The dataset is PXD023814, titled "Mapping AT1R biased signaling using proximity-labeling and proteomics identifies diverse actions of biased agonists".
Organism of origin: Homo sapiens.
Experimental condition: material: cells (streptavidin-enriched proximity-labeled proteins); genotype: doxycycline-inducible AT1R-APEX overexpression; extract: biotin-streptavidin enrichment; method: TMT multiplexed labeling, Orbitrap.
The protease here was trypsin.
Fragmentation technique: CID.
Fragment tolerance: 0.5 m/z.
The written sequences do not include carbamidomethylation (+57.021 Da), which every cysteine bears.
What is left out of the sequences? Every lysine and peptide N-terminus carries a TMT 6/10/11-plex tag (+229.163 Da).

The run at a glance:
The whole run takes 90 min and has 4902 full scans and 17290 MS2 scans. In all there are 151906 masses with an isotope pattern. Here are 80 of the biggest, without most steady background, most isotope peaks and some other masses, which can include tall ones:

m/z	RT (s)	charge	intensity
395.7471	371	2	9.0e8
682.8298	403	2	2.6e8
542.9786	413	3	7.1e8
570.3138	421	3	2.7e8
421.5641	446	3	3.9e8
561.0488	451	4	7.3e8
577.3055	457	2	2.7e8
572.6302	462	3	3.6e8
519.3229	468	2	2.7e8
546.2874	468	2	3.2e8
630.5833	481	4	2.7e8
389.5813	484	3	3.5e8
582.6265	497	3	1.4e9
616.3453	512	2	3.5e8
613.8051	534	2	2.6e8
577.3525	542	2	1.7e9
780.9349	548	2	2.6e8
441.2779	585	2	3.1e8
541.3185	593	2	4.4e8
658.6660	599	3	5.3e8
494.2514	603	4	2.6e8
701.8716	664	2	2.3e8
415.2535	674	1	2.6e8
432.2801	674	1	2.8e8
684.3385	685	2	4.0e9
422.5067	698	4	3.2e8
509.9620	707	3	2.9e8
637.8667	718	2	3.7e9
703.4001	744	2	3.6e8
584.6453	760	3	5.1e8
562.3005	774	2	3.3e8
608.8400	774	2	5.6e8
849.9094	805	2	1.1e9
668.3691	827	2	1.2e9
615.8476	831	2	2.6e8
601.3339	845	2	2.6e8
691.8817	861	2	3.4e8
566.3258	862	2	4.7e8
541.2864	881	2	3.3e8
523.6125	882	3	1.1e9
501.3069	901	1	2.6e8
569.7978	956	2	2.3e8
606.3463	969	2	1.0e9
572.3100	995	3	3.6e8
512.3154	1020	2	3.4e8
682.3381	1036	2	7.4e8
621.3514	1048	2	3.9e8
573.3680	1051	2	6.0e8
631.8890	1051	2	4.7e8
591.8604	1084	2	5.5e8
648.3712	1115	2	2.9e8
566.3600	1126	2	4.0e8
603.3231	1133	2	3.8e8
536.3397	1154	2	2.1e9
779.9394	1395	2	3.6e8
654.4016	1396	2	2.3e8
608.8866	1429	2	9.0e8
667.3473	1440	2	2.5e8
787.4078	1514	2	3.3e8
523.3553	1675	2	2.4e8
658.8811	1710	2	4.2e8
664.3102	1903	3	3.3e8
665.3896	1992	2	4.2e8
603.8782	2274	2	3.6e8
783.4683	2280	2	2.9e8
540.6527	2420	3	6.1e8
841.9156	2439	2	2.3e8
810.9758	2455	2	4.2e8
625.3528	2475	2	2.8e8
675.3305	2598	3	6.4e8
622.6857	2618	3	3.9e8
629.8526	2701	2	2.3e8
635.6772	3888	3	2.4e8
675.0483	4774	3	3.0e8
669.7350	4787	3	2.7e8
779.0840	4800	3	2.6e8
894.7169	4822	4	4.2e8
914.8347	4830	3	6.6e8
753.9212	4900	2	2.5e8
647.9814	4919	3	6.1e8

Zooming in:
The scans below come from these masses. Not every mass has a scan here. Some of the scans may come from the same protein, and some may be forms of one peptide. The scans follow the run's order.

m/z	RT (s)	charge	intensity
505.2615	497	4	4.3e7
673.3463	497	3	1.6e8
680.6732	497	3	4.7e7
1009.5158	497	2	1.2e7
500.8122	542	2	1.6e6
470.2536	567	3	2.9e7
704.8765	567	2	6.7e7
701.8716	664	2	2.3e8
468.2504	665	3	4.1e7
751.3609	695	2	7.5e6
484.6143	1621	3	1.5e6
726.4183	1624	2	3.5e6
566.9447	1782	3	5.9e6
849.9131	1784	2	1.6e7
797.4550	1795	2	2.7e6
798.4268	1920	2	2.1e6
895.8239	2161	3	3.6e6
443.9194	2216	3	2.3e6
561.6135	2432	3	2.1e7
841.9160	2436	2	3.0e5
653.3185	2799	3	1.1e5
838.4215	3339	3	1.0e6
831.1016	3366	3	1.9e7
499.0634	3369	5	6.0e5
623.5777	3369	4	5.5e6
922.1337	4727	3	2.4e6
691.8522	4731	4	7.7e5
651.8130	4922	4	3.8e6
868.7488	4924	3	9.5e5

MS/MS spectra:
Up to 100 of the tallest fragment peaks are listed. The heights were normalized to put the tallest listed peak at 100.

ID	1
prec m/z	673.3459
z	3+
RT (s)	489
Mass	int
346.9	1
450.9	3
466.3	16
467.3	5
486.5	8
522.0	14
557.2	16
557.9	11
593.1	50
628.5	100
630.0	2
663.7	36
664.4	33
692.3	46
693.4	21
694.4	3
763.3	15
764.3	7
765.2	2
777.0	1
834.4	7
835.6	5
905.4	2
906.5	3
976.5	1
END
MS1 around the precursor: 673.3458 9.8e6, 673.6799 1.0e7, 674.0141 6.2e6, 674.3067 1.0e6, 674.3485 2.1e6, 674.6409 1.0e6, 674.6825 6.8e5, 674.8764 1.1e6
Candidate: GDNQAGGAAAAAAAPEPPPR
Estimated confidence: good, 90%
Other candidates: none close
From: Insulin receptor substrate 4 (IRS4, O14654)
Annotation: 466.3 (y4), 467.3 (y4 isotope), 522.0 (b10++), 557.2 (b11++), 593.1 (b12++), 628.5 (b13++), 663.7 (b14++), 692.3 (y6), 693.4 (y6 isotope), 763.3 (y7), 764.3 (y7 isotope), 834.4 (y8), 905.4 (y9), 976.5 (y10)

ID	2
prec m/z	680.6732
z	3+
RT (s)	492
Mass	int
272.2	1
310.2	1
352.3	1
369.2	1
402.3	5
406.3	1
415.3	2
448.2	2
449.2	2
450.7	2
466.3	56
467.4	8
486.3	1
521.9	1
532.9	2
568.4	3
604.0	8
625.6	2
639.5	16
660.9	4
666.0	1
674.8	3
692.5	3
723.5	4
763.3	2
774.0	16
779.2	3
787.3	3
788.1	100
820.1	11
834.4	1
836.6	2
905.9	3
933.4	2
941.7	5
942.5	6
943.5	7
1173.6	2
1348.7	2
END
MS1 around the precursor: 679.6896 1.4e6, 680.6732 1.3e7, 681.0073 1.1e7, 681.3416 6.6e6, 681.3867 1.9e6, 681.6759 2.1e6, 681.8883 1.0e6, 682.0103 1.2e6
Candidate: no peptide assigned

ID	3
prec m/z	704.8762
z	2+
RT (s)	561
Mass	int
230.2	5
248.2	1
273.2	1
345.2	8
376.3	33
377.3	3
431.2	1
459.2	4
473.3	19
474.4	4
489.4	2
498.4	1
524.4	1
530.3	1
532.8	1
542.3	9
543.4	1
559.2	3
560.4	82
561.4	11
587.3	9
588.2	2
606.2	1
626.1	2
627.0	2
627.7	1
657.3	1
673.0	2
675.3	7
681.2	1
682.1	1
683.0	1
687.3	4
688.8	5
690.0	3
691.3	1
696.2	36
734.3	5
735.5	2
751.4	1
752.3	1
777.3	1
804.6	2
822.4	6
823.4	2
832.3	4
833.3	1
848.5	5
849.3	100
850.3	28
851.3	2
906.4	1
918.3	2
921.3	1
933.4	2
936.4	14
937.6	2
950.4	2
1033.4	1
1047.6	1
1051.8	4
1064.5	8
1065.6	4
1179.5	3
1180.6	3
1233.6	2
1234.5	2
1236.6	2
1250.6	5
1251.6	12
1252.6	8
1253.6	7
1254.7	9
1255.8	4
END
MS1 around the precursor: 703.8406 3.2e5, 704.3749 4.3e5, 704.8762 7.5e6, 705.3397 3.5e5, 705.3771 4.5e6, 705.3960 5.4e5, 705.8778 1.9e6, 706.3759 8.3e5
Candidate: DNQFDSPK
Estimated confidence: firm, 99%
Other candidates: none close
From: Insulin receptor substrate 4 (IRS4, O14654)
Annotation: 345.2 (b1), 376.3 (y1), 377.3 (y1 isotope), 459.2 (b2), 473.3 (y2), 474.4 (y2 isotope), 542.3 (y3-H2O), 559.2 (a3), 560.4 (y3), 561.4 (y3 isotope), 587.3 (b3), 588.2 (b3 isotope), 675.3 (y4), 696.2 (parent-H2O++), 734.3 (b4), 735.5 (b4 isotope), 822.4 (y5), 823.4 (y5 isotope), 832.3 (b5-NH3), 833.3 (b5-NH3 isotope), 849.3 (b5), 850.3 (b5 isotope), 918.3 (b6-H2O), 936.4 (b6), 937.6 (b6 isotope), 950.4 (y6), 1064.5 (y7), 1065.6 (y7 isotope)

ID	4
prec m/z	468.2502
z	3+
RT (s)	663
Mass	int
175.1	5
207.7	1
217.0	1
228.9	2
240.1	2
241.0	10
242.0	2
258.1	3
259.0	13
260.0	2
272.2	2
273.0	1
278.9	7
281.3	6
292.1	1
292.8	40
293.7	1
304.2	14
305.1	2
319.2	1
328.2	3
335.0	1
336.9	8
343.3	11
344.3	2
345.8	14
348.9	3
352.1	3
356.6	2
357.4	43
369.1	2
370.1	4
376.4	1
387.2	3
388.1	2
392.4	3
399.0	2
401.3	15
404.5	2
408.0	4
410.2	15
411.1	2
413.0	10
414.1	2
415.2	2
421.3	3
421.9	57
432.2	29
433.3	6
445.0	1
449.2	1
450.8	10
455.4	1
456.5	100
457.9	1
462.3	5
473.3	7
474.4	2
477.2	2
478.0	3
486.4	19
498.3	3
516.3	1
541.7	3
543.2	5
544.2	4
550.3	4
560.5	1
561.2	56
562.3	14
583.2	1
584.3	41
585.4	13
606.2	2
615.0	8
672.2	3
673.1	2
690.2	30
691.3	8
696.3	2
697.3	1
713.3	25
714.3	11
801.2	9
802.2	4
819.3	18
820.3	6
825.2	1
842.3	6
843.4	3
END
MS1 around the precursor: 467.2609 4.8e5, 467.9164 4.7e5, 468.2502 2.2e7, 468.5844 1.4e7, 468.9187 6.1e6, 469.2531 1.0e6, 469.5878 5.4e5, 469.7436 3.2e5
Candidate: LLQEEEQER
Estimated confidence: firm, 99%
Other candidates: none close
From: Insulin receptor substrate 4 (IRS4, O14654)
Annotation: 175.1 (y1), 292.8 (b3++), 304.2 (y2), 343.3 (b1), 345.8 (y5++), 357.4 (b4++), 401.3 (y6-H2O++), 410.2 (y6++), 421.9 (b5++), 432.2 (y3), 433.3 (y3 isotope), 486.4 (b6++), 543.2 (y4-H2O), 550.3 (b7++), 561.2 (y4), 562.3 (y4 isotope), 584.3 (b3), 585.4 (b3 isotope), 690.2 (y5), 691.3 (y5 isotope), 713.3 (b4), 714.3 (b4 isotope), 801.2 (y6-H2O), 819.3 (y6), 820.3 (y6 isotope)

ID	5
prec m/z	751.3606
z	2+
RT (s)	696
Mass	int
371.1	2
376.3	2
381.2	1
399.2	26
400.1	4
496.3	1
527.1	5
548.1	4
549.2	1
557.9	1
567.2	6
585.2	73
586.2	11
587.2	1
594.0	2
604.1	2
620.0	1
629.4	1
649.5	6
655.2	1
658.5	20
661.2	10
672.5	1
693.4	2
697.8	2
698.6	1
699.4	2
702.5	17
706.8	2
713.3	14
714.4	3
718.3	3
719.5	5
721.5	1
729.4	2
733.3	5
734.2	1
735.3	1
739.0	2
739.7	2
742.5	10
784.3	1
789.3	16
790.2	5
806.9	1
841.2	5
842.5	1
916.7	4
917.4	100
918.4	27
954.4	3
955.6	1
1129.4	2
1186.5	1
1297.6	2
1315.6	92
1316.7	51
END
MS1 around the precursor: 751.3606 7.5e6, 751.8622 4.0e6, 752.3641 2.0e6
Candidate: CGTLGAQPDGEPA
Estimated confidence: firm, 99%
Other candidates: none close
From: Insulin receptor substrate 4 (IRS4, O14654)
Annotation: 548.1 (b3), 549.2 (b3 isotope), 567.2 (y6-H2O), 585.2 (y6), 586.2 (y6 isotope), 661.2 (b4), 713.3 (y7), 714.4 (y7 isotope), 718.3 (b5), 742.5 (parent-H2O++), 789.3 (b6), 790.2 (b6 isotope), 841.2 (y9), 917.4 (b7), 918.4 (b7 isotope), 954.4 (y10), 1129.4 (b9), 1315.6 (b11), 1316.7 (b11 isotope)

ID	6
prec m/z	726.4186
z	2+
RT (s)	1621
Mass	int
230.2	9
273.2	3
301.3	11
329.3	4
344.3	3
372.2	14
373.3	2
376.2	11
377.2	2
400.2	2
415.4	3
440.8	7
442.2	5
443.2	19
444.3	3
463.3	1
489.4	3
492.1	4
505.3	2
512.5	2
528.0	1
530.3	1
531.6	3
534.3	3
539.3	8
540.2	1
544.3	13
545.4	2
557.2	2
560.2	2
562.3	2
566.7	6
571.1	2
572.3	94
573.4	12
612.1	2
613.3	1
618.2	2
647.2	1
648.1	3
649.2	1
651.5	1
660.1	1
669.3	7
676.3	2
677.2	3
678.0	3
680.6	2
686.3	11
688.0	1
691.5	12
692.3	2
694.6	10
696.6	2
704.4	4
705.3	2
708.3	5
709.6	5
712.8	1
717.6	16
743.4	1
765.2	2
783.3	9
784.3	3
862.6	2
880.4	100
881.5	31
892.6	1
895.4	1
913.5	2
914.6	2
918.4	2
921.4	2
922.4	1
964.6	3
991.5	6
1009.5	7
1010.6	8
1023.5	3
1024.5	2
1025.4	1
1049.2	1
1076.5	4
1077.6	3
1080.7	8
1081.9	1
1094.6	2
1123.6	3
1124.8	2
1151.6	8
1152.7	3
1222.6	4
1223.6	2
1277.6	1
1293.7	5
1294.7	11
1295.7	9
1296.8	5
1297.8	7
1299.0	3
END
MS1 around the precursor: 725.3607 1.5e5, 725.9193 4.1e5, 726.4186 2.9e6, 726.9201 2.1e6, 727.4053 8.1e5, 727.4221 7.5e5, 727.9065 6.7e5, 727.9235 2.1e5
Candidate: AAAEPPFYK
Estimated confidence: firm, 99%
Other candidates: none close
From: Insulin receptor substrate 4 (IRS4, O14654)
Annotation: 273.2 (a1), 301.3 (b1), 344.3 (a2), 372.2 (b2), 373.3 (b2 isotope), 376.2 (y1), 377.2 (y1 isotope), 415.4 (a3), 440.8 (y5++), 443.2 (b3), 444.3 (b3 isotope), 539.3 (y2), 540.2 (y2 isotope), 544.3 (a4), 572.3 (b4), 573.4 (b4 isotope), 686.3 (y3), 717.6 (parent-H2O++), 783.3 (y4), 784.3 (y4 isotope), 880.4 (y5), 881.5 (y5 isotope), 913.5 (b7), 991.5 (y6-H2O), 1009.5 (y6), 1076.5 (b8), 1077.6 (b8 isotope), 1080.7 (y7), 1151.6 (y8), 1152.7 (y8 isotope)

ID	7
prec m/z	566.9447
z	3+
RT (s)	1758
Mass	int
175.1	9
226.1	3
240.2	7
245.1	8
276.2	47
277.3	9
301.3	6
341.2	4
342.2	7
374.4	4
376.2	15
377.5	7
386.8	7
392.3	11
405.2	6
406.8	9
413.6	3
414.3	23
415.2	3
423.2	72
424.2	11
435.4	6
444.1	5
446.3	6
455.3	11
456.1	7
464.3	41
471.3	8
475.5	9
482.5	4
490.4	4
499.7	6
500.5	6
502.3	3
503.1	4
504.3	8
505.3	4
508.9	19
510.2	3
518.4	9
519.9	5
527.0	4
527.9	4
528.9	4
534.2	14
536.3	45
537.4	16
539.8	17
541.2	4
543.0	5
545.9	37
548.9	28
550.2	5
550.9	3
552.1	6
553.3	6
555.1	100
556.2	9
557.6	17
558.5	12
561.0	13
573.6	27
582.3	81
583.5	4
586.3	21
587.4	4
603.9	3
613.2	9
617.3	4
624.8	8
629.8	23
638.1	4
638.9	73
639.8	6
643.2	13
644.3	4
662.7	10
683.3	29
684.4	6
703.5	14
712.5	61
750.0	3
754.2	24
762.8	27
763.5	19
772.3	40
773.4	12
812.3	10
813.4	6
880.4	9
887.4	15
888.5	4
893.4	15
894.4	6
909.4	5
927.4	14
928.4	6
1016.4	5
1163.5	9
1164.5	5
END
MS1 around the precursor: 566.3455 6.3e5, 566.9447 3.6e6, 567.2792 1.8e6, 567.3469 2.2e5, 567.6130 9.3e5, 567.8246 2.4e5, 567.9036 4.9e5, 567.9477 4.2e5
Candidate: AIGDGEDEM[Oxidation]LFTR
Estimated confidence: firm, 99%
Other candidates: none close
From: Insulin receptor substrate 4 (IRS4, O14654)
Annotation: 175.1 (y1), 276.2 (y2), 301.3 (b1), 386.8 (b6++), 405.2 (y3-H2O), 406.8 (y6++), 414.3 (b2), 415.2 (b2 isotope), 423.2 (y3), 424.2 (y3 isotope), 455.3 (y7-H2O++), 464.3 (y7++), 471.3 (b3), 508.9 (b8++), 536.3 (y4), 537.4 (y4 isotope), 557.6 (y9++), 561.0 (parent-H2O+++), 582.3 (b9++), 586.3 (b4), 587.4 (b4 isotope), 629.8 (b10-H2O++), 638.9 (b10++), 643.2 (y11++ or b5), 683.3 (y5), 684.4 (y5 isotope), 703.5 (b11-H2O++), 712.5 (b11++), 762.8 (b12++), 772.3 (b6), 773.4 (b6 isotope), 812.3 (y6), 813.4 (y6 isotope), 887.4 (b7), 888.5 (b7 isotope), 909.4 (y7-H2O), 927.4 (y7), 928.4 (y7 isotope), 1016.4 (b8), 1163.5 (b9), 1164.5 (b9 isotope)

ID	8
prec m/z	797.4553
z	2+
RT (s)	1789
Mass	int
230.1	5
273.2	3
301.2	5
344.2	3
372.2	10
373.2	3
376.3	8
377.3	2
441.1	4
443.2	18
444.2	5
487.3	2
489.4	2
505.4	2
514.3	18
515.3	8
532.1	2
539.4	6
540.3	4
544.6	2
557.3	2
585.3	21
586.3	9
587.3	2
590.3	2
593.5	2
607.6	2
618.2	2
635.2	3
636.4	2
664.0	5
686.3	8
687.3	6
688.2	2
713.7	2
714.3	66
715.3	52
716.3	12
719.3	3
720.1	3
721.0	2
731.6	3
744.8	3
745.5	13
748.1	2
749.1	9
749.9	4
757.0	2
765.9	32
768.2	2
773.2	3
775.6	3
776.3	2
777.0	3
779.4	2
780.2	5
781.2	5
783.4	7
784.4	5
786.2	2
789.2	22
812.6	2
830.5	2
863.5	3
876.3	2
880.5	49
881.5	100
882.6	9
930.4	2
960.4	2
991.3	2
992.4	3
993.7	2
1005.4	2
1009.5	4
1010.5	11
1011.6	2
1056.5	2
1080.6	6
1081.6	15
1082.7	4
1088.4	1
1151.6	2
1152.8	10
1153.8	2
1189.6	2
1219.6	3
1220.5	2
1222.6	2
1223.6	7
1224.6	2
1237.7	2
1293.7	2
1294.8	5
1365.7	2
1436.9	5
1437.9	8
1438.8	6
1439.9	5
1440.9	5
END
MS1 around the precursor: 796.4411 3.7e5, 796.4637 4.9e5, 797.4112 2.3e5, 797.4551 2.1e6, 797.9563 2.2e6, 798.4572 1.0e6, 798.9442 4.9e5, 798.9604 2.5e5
Compared with scan 6, this peptide measures about 142.07 Da heavier. Recurring here: scan 6's b3, y1, y2, y3, y4, y5, y6 and y7. Moved by the same mass: scan 6's b4 to 714.3 (b6 here).
Candidate: AAAAAEPPFYK
Estimated confidence: firm, 99%
Other candidates: none close
From: Insulin receptor substrate 4 (IRS4, O14654)
Annotation: 273.2 (a1), 301.2 (b1), 344.2 (a2), 372.2 (b2), 373.2 (b2 isotope), 376.3 (y1), 377.3 (y1 isotope), 443.2 (b3), 444.2 (b3 isotope), 514.3 (b4), 515.3 (b4 isotope), 539.4 (y2), 585.3 (b5), 586.3 (b5 isotope), 686.3 (y3), 714.3 (b6), 783.4 (y4), 863.5 (y5-NH3), 880.5 (y5), 992.4 (y6-NH3), 1009.5 (y6), 1080.6 (y7)

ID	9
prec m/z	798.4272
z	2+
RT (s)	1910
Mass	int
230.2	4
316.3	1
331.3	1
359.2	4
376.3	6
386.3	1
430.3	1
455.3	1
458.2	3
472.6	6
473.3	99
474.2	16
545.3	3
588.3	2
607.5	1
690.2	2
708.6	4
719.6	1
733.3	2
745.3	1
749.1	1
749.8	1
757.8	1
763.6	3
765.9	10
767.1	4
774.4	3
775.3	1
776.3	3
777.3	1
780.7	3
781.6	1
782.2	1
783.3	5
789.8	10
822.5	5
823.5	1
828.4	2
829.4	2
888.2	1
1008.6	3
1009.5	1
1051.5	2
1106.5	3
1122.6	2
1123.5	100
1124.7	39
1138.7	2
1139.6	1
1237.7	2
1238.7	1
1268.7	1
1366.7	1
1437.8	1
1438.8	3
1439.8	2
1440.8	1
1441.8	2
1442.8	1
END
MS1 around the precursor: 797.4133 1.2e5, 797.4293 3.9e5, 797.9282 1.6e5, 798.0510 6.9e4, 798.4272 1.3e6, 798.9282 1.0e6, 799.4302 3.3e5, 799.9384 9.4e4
Candidate: EVSYNWDPK
Estimated confidence: firm, 99%
Other candidates: none close
From: Insulin receptor substrate 4 (IRS4, O14654)
Annotation: 376.3 (y1), 458.2 (b2), 473.3 (y2), 474.2 (y2 isotope), 545.3 (b3), 588.3 (y3), 774.4 (y4), 775.3 (y4 isotope), 789.8 (parent-H2O++), 822.5 (b5), 823.5 (b5 isotope), 1008.6 (b6), 1009.5 (b6 isotope), 1106.5 (b7-NH3), 1123.5 (b7), 1124.7 (b7 isotope), 1138.7 (y7), 1139.6 (y7 isotope)

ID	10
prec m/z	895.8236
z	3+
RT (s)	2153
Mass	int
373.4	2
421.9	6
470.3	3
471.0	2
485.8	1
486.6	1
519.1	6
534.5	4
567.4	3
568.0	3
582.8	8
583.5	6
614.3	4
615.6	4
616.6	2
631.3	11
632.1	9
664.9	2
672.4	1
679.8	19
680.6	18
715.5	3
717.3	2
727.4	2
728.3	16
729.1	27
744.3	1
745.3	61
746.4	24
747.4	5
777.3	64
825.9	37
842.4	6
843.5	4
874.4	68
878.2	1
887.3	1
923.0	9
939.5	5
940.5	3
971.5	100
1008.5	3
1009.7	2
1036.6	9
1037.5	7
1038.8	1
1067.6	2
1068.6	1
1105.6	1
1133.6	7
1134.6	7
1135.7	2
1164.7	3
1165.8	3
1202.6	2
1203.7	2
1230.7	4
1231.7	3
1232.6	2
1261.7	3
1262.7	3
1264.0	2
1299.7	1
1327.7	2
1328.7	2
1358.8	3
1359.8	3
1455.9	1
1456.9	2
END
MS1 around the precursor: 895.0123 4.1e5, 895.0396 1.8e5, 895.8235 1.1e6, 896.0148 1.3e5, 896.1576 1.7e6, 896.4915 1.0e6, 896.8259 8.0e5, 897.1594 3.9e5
Candidate: QQQMPPPPPPPPPPPPAGGTGGK
Estimated confidence: firm, 99%
Other candidates: none close
From: Insulin receptor substrate 4 (IRS4, O14654)
Annotation: 534.5 (y10++), 582.8 (y11++), 614.3 (b3), 631.3 (y12++ or y5-NH3), 679.8 (y13++), 728.3 (y14++ or b4-NH3), 745.3 (b4), 746.4 (b4 isotope), 777.3 (y15++), 825.9 (y16++), 842.4 (b5), 843.5 (b5 isotope), 874.4 (y17++), 923.0 (y18++), 939.5 (b6), 940.5 (b6 isotope), 1008.5 (a7), 1036.6 (b7 or y20++), 1133.6 (b8), 1134.6 (b8 isotope), 1230.7 (b9), 1231.7 (b9 isotope), 1261.7 (y12), 1327.7 (b10), 1328.7 (b10 isotope), 1358.8 (y13), 1359.8 (y13 isotope)

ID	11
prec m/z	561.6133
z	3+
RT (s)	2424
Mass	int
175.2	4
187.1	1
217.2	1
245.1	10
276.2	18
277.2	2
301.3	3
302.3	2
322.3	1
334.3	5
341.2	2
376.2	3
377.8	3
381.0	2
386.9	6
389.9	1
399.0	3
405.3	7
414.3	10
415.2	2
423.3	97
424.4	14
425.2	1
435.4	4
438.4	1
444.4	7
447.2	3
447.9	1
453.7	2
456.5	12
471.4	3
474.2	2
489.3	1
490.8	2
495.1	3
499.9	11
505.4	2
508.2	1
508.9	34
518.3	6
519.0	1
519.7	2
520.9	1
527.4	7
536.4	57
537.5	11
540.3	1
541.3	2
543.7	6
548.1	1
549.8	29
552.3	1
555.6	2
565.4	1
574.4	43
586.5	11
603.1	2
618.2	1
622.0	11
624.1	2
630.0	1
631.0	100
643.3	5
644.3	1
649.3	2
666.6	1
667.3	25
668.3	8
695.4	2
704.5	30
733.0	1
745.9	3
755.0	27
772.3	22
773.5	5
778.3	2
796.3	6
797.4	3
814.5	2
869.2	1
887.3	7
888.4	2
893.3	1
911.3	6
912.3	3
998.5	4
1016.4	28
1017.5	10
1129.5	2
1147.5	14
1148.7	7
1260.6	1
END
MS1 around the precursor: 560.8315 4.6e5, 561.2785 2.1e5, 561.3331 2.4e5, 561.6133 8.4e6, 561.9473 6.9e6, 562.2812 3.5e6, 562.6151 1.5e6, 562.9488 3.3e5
Against scan 7, the neutral mass is about 15.99 Da lighter. Recurring here: scan 7's b6++, b7, b8, b8++, y1, y2, y3 and y4. Shifted by that mass, divided by the ion's charge: that scan's b9 to 1147.5, b9++ to 574.4, b10++ to 631.0, b11++ to 704.5, b12++ to 755.0.
Candidate: AIGDGEDEMLFTR
Estimated confidence: firm, 99%
Other candidates: none close
From: Insulin receptor substrate 4 (IRS4, O14654)
Annotation: 175.2 (y1), 276.2 (y2), 301.3 (b1), 334.3 (y5++), 377.8 (b6-H2O++), 386.9 (b6++), 399.0 (y6++), 405.3 (y3-H2O), 414.3 (b2), 415.2 (b2 isotope), 423.3 (y3), 424.4 (y3 isotope), 435.4 (b7-H2O++), 444.4 (b7++), 456.5 (y7++), 471.4 (b3), 499.9 (b8-H2O++), 508.9 (b8++), 518.3 (y4-H2O), 536.4 (y4), 537.5 (y4 isotope), 574.4 (b9++), 586.5 (b4), 622.0 (b10-H2O++), 631.0 (b10++), 643.3 (b5), 644.3 (b5 isotope), 667.3 (y5), 668.3 (y5 isotope), 704.5 (b11++), 745.9 (b12-H2O++), 755.0 (b12++), 772.3 (b6), 773.5 (b6 isotope), 796.3 (y6), 797.4 (y6 isotope), 887.3 (b7), 888.4 (b7 isotope), 911.3 (y7), 912.3 (y7 isotope), 998.5 (b8-H2O), 1016.4 (b8), 1017.5 (b8 isotope), 1147.5 (b9), 1148.7 (b9 isotope)

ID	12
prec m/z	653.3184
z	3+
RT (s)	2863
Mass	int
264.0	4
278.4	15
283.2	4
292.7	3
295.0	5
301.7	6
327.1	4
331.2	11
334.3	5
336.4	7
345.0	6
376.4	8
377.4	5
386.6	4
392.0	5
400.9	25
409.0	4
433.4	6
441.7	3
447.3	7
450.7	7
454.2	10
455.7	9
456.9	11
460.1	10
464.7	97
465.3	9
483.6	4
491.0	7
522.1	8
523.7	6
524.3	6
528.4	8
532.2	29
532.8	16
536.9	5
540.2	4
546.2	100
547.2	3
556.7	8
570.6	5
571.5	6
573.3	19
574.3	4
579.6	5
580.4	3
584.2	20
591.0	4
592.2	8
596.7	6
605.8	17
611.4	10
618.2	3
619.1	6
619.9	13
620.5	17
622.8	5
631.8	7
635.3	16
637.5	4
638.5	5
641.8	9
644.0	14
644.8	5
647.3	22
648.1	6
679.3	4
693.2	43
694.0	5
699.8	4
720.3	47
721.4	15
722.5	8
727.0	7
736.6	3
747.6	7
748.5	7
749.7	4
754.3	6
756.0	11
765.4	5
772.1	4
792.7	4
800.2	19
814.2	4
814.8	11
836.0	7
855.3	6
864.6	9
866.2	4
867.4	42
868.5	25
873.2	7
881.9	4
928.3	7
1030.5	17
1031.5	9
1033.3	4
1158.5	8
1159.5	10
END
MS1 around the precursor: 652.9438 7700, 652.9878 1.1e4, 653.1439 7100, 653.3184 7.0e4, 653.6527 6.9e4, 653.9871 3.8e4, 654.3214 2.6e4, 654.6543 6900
Candidate: CGHSEQYFFLEVGR
Estimated confidence: firm, 99%
Other candidates: none close
From: Insulin receptor substrate 4 (IRS4, O14654)
Annotation: 331.2 (y3), 400.9 (b5++), 447.3 (b2), 460.1 (y4), 464.7 (b6++), 546.2 (b7++), 573.3 (y5), 574.3 (y5 isotope), 584.2 (b3), 619.9 (b8++), 635.3 (y10-H2O++), 647.3 (parent-H2O+++), 693.2 (b9++), 720.3 (y6), 721.4 (y6 isotope), 800.2 (b5), 814.8 (b11++), 867.4 (y7), 868.5 (y7 isotope), 928.3 (b6), 1030.5 (y8), 1031.5 (y8 isotope), 1158.5 (y9)

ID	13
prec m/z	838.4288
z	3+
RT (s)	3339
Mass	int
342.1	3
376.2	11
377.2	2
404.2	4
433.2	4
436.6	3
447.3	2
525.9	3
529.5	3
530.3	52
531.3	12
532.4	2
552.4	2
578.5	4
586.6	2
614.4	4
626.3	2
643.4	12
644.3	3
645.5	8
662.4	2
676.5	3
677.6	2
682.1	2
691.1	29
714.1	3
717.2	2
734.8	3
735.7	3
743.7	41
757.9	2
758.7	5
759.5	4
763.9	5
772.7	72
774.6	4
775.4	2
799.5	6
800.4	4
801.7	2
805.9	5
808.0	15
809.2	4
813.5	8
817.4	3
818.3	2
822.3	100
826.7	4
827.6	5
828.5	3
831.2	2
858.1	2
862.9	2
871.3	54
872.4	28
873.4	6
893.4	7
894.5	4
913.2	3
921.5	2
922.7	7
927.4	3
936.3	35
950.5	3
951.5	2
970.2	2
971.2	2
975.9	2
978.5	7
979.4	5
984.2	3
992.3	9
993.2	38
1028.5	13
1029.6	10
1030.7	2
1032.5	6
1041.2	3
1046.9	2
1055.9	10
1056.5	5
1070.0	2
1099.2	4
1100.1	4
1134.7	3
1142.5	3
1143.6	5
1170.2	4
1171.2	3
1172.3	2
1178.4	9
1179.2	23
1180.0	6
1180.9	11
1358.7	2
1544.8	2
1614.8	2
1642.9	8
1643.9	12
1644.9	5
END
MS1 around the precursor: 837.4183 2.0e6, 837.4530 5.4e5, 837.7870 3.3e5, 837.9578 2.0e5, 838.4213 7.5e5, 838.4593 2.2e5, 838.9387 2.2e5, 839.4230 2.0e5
Candidate: none found

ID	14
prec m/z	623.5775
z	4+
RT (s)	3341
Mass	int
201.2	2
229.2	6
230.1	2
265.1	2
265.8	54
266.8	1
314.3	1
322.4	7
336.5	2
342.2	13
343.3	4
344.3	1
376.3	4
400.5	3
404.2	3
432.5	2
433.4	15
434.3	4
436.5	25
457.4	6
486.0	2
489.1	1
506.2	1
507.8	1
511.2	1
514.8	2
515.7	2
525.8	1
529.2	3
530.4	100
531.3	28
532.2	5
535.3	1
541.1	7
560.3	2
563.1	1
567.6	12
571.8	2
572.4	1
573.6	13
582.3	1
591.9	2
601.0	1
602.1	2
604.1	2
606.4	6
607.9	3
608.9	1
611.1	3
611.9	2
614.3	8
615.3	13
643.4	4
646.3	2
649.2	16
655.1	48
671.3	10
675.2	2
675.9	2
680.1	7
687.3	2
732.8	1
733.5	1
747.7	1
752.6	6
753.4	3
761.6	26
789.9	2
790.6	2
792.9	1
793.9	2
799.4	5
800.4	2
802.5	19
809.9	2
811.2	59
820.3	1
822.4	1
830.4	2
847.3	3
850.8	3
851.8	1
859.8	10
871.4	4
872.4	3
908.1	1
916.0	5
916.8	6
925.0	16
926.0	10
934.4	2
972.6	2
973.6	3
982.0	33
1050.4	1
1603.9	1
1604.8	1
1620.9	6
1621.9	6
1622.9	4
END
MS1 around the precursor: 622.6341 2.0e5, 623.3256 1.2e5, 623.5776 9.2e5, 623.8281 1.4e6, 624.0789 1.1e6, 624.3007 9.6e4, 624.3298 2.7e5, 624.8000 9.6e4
Candidate: SSPLGQNDNSEYVPMLPGK
Estimated confidence: firm, 99%
Other candidates: none close
From: Insulin receptor substrate 4 (IRS4, O14654)
Annotation: 265.8 (y3++), 322.4 (y4++), 404.2 (b2), 433.4 (y2), 434.3 (y2 isotope), 436.5 (y6++), 486.0 (y7++), 530.4 (y3), 531.3 (y3 isotope), 567.6 (y8++), 571.8 (b9++), 606.4 (b10-H2O++), 614.3 (b4), 615.3 (b10++), 671.3 (b5), 680.1 (b11++), 752.6 (b12-H2O++), 761.6 (b12++), 799.4 (b6), 800.4 (b6 isotope), 811.2 (b13++), 859.8 (b14++), 871.4 (y6), 872.4 (y6 isotope), 916.0 (b15-H2O++), 925.0 (b15++), 1620.9 (b13), 1621.9 (b13 isotope)

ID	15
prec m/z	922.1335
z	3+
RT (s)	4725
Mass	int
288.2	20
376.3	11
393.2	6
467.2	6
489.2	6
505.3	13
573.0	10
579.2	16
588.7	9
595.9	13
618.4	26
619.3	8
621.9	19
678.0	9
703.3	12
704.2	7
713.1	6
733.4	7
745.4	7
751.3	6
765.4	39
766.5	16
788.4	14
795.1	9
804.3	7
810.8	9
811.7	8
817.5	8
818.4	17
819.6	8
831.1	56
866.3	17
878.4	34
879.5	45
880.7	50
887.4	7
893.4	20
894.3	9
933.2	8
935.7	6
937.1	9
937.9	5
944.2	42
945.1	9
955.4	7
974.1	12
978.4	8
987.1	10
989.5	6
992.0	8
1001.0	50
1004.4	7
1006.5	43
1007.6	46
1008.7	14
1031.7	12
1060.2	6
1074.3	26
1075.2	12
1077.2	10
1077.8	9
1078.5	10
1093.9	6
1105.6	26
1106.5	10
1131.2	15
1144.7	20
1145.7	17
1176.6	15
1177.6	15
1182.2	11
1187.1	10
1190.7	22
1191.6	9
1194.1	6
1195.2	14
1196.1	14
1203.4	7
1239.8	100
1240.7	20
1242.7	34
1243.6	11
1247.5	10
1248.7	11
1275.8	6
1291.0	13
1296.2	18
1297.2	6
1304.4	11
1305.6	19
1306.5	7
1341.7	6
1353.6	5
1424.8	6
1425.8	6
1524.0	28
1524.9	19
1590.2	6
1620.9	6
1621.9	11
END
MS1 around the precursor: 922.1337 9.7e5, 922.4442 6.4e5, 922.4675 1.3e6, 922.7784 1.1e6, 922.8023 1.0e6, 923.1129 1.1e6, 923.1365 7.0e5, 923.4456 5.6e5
Candidate: MQVDDCVVAQNMHELFLEK
Estimated confidence: firm, 99%
Other candidates: none close
From: Insulin receptor substrate 4 (IRS4, O14654)
Annotation: 376.3 (y1), 489.2 (b2), 505.3 (y2), 573.0 (y7++), 618.4 (y3), 619.3 (y3 isotope), 703.3 (b4), 704.2 (b4 isotope), 745.4 (b11++), 765.4 (y4), 766.5 (y4 isotope), 795.1 (y11++), 810.8 (b12++), 818.4 (b5), 819.6 (b5 isotope), 878.4 (y5), 879.5 (b13++), 944.2 (b14++), 974.1 (y14++), 978.4 (b6), 989.5 (y6-H2O), 1007.6 (y6), 1008.7 (y6 isotope), 1031.7 (y15++), 1074.3 (b16++), 1144.7 (y7), 1145.7 (y7 isotope), 1176.6 (b8), 1195.2 (b18++), 1247.5 (b9), 1275.8 (y8)

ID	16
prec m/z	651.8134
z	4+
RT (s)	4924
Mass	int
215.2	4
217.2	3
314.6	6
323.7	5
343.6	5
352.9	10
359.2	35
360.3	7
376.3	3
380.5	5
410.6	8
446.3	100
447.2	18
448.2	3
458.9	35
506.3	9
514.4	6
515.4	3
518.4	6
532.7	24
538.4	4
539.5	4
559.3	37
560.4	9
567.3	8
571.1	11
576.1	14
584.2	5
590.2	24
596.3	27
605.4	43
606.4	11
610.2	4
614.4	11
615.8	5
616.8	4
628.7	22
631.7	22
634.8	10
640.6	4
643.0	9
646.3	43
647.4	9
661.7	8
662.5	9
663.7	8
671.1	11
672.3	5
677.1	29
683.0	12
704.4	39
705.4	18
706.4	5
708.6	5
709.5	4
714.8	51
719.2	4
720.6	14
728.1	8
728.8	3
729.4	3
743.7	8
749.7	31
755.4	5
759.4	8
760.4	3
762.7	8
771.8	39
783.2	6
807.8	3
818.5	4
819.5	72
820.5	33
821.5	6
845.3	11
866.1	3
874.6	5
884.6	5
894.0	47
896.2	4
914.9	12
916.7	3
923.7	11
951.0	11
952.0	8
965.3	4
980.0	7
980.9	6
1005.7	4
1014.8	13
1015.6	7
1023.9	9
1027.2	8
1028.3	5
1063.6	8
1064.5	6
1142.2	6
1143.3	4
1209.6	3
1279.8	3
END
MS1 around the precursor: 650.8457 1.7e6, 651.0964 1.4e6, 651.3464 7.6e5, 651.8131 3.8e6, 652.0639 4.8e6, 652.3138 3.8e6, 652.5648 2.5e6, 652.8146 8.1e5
Candidate: IYVVDPFSECCMDISLSPSR
Estimated confidence: firm, 99%
Other candidates: none close
From: Insulin receptor substrate 4 (IRS4, O14654)
Annotation: 352.9 (b4++), 359.2 (y3), 360.3 (y3 isotope), 446.3 (y4), 447.2 (y4 isotope), 458.9 (b6++), 506.3 (b2), 559.3 (y5), 560.4 (y5 isotope), 605.4 (b3), 606.4 (b3 isotope), 646.3 (y6), 647.4 (y6 isotope), 704.4 (b4), 705.4 (b4 isotope), 720.6 (b10++), 728.1 (y12++), 759.4 (y7), 760.4 (y7 isotope), 771.8 (y13++), 819.5 (b5), 820.5 (b5 isotope), 845.3 (y14++), 874.6 (y8), 923.7 (b13++), 951.0 (y16++), 980.0 (b14++), 1023.9 (b15++), 1063.6 (b7), 1064.5 (b7 isotope), 1279.8 (b9)

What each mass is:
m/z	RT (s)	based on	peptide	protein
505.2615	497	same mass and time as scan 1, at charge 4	GDNQAGGAAAAAAAPEPPPR	IRS4
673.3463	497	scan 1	GDNQAGGAAAAAAAPEPPPR	IRS4
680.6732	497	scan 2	unknown	-
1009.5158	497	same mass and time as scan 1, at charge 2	GDNQAGGAAAAAAAPEPPPR	IRS4
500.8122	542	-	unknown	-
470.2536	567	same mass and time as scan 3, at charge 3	DNQFDSPK	IRS4
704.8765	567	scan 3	DNQFDSPK	IRS4
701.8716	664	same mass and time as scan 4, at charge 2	LLQEEEQER	IRS4
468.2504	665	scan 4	LLQEEEQER	IRS4
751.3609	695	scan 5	CGTLGAQPDGEPA	IRS4
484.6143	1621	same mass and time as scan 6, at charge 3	AAAEPPFYK	IRS4
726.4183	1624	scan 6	AAAEPPFYK	IRS4
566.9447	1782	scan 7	AIGDGEDEM[Oxidation]LFTR	IRS4
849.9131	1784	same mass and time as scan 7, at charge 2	AIGDGEDEM[Oxidation]LFTR	IRS4
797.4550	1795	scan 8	AAAAAEPPFYK	IRS4
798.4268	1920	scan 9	EVSYNWDPK	IRS4
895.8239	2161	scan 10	QQQMPPPPPPPPPPPPAGGTGGK	IRS4
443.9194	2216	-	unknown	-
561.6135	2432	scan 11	AIGDGEDEMLFTR	IRS4
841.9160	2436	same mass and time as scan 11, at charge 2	AIGDGEDEMLFTR	IRS4
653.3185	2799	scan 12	CGHSEQYFFLEVGR	IRS4
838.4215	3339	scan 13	unknown	-
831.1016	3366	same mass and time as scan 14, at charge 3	SSPLGQNDNSEYVPMLPGK	IRS4
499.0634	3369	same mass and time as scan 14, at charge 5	SSPLGQNDNSEYVPMLPGK	IRS4
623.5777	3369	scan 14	SSPLGQNDNSEYVPMLPGK	IRS4
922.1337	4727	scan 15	MQVDDCVVAQNMHELFLEK	IRS4
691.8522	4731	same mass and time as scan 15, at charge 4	MQVDDCVVAQNMHELFLEK	IRS4
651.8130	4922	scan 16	IYVVDPFSECCMDISLSPSR	IRS4
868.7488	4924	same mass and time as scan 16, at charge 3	IYVVDPFSECCMDISLSPSR	IRS4

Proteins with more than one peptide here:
- Scans 1, 3, 4, 5, 6, 7, 8, 9, 10, 11, 12, 14, 15 and 16: 13 peptides of Insulin receptor substrate 4 (IRS4, O14654). These scans cover residues 206-218, 222-232, 285-298, 309-327, 385-397, 624-646, 817-835, 844-852, 1045-1064, 1074-1082, 1199-1218 and 1247-1254 of its 1257 residues.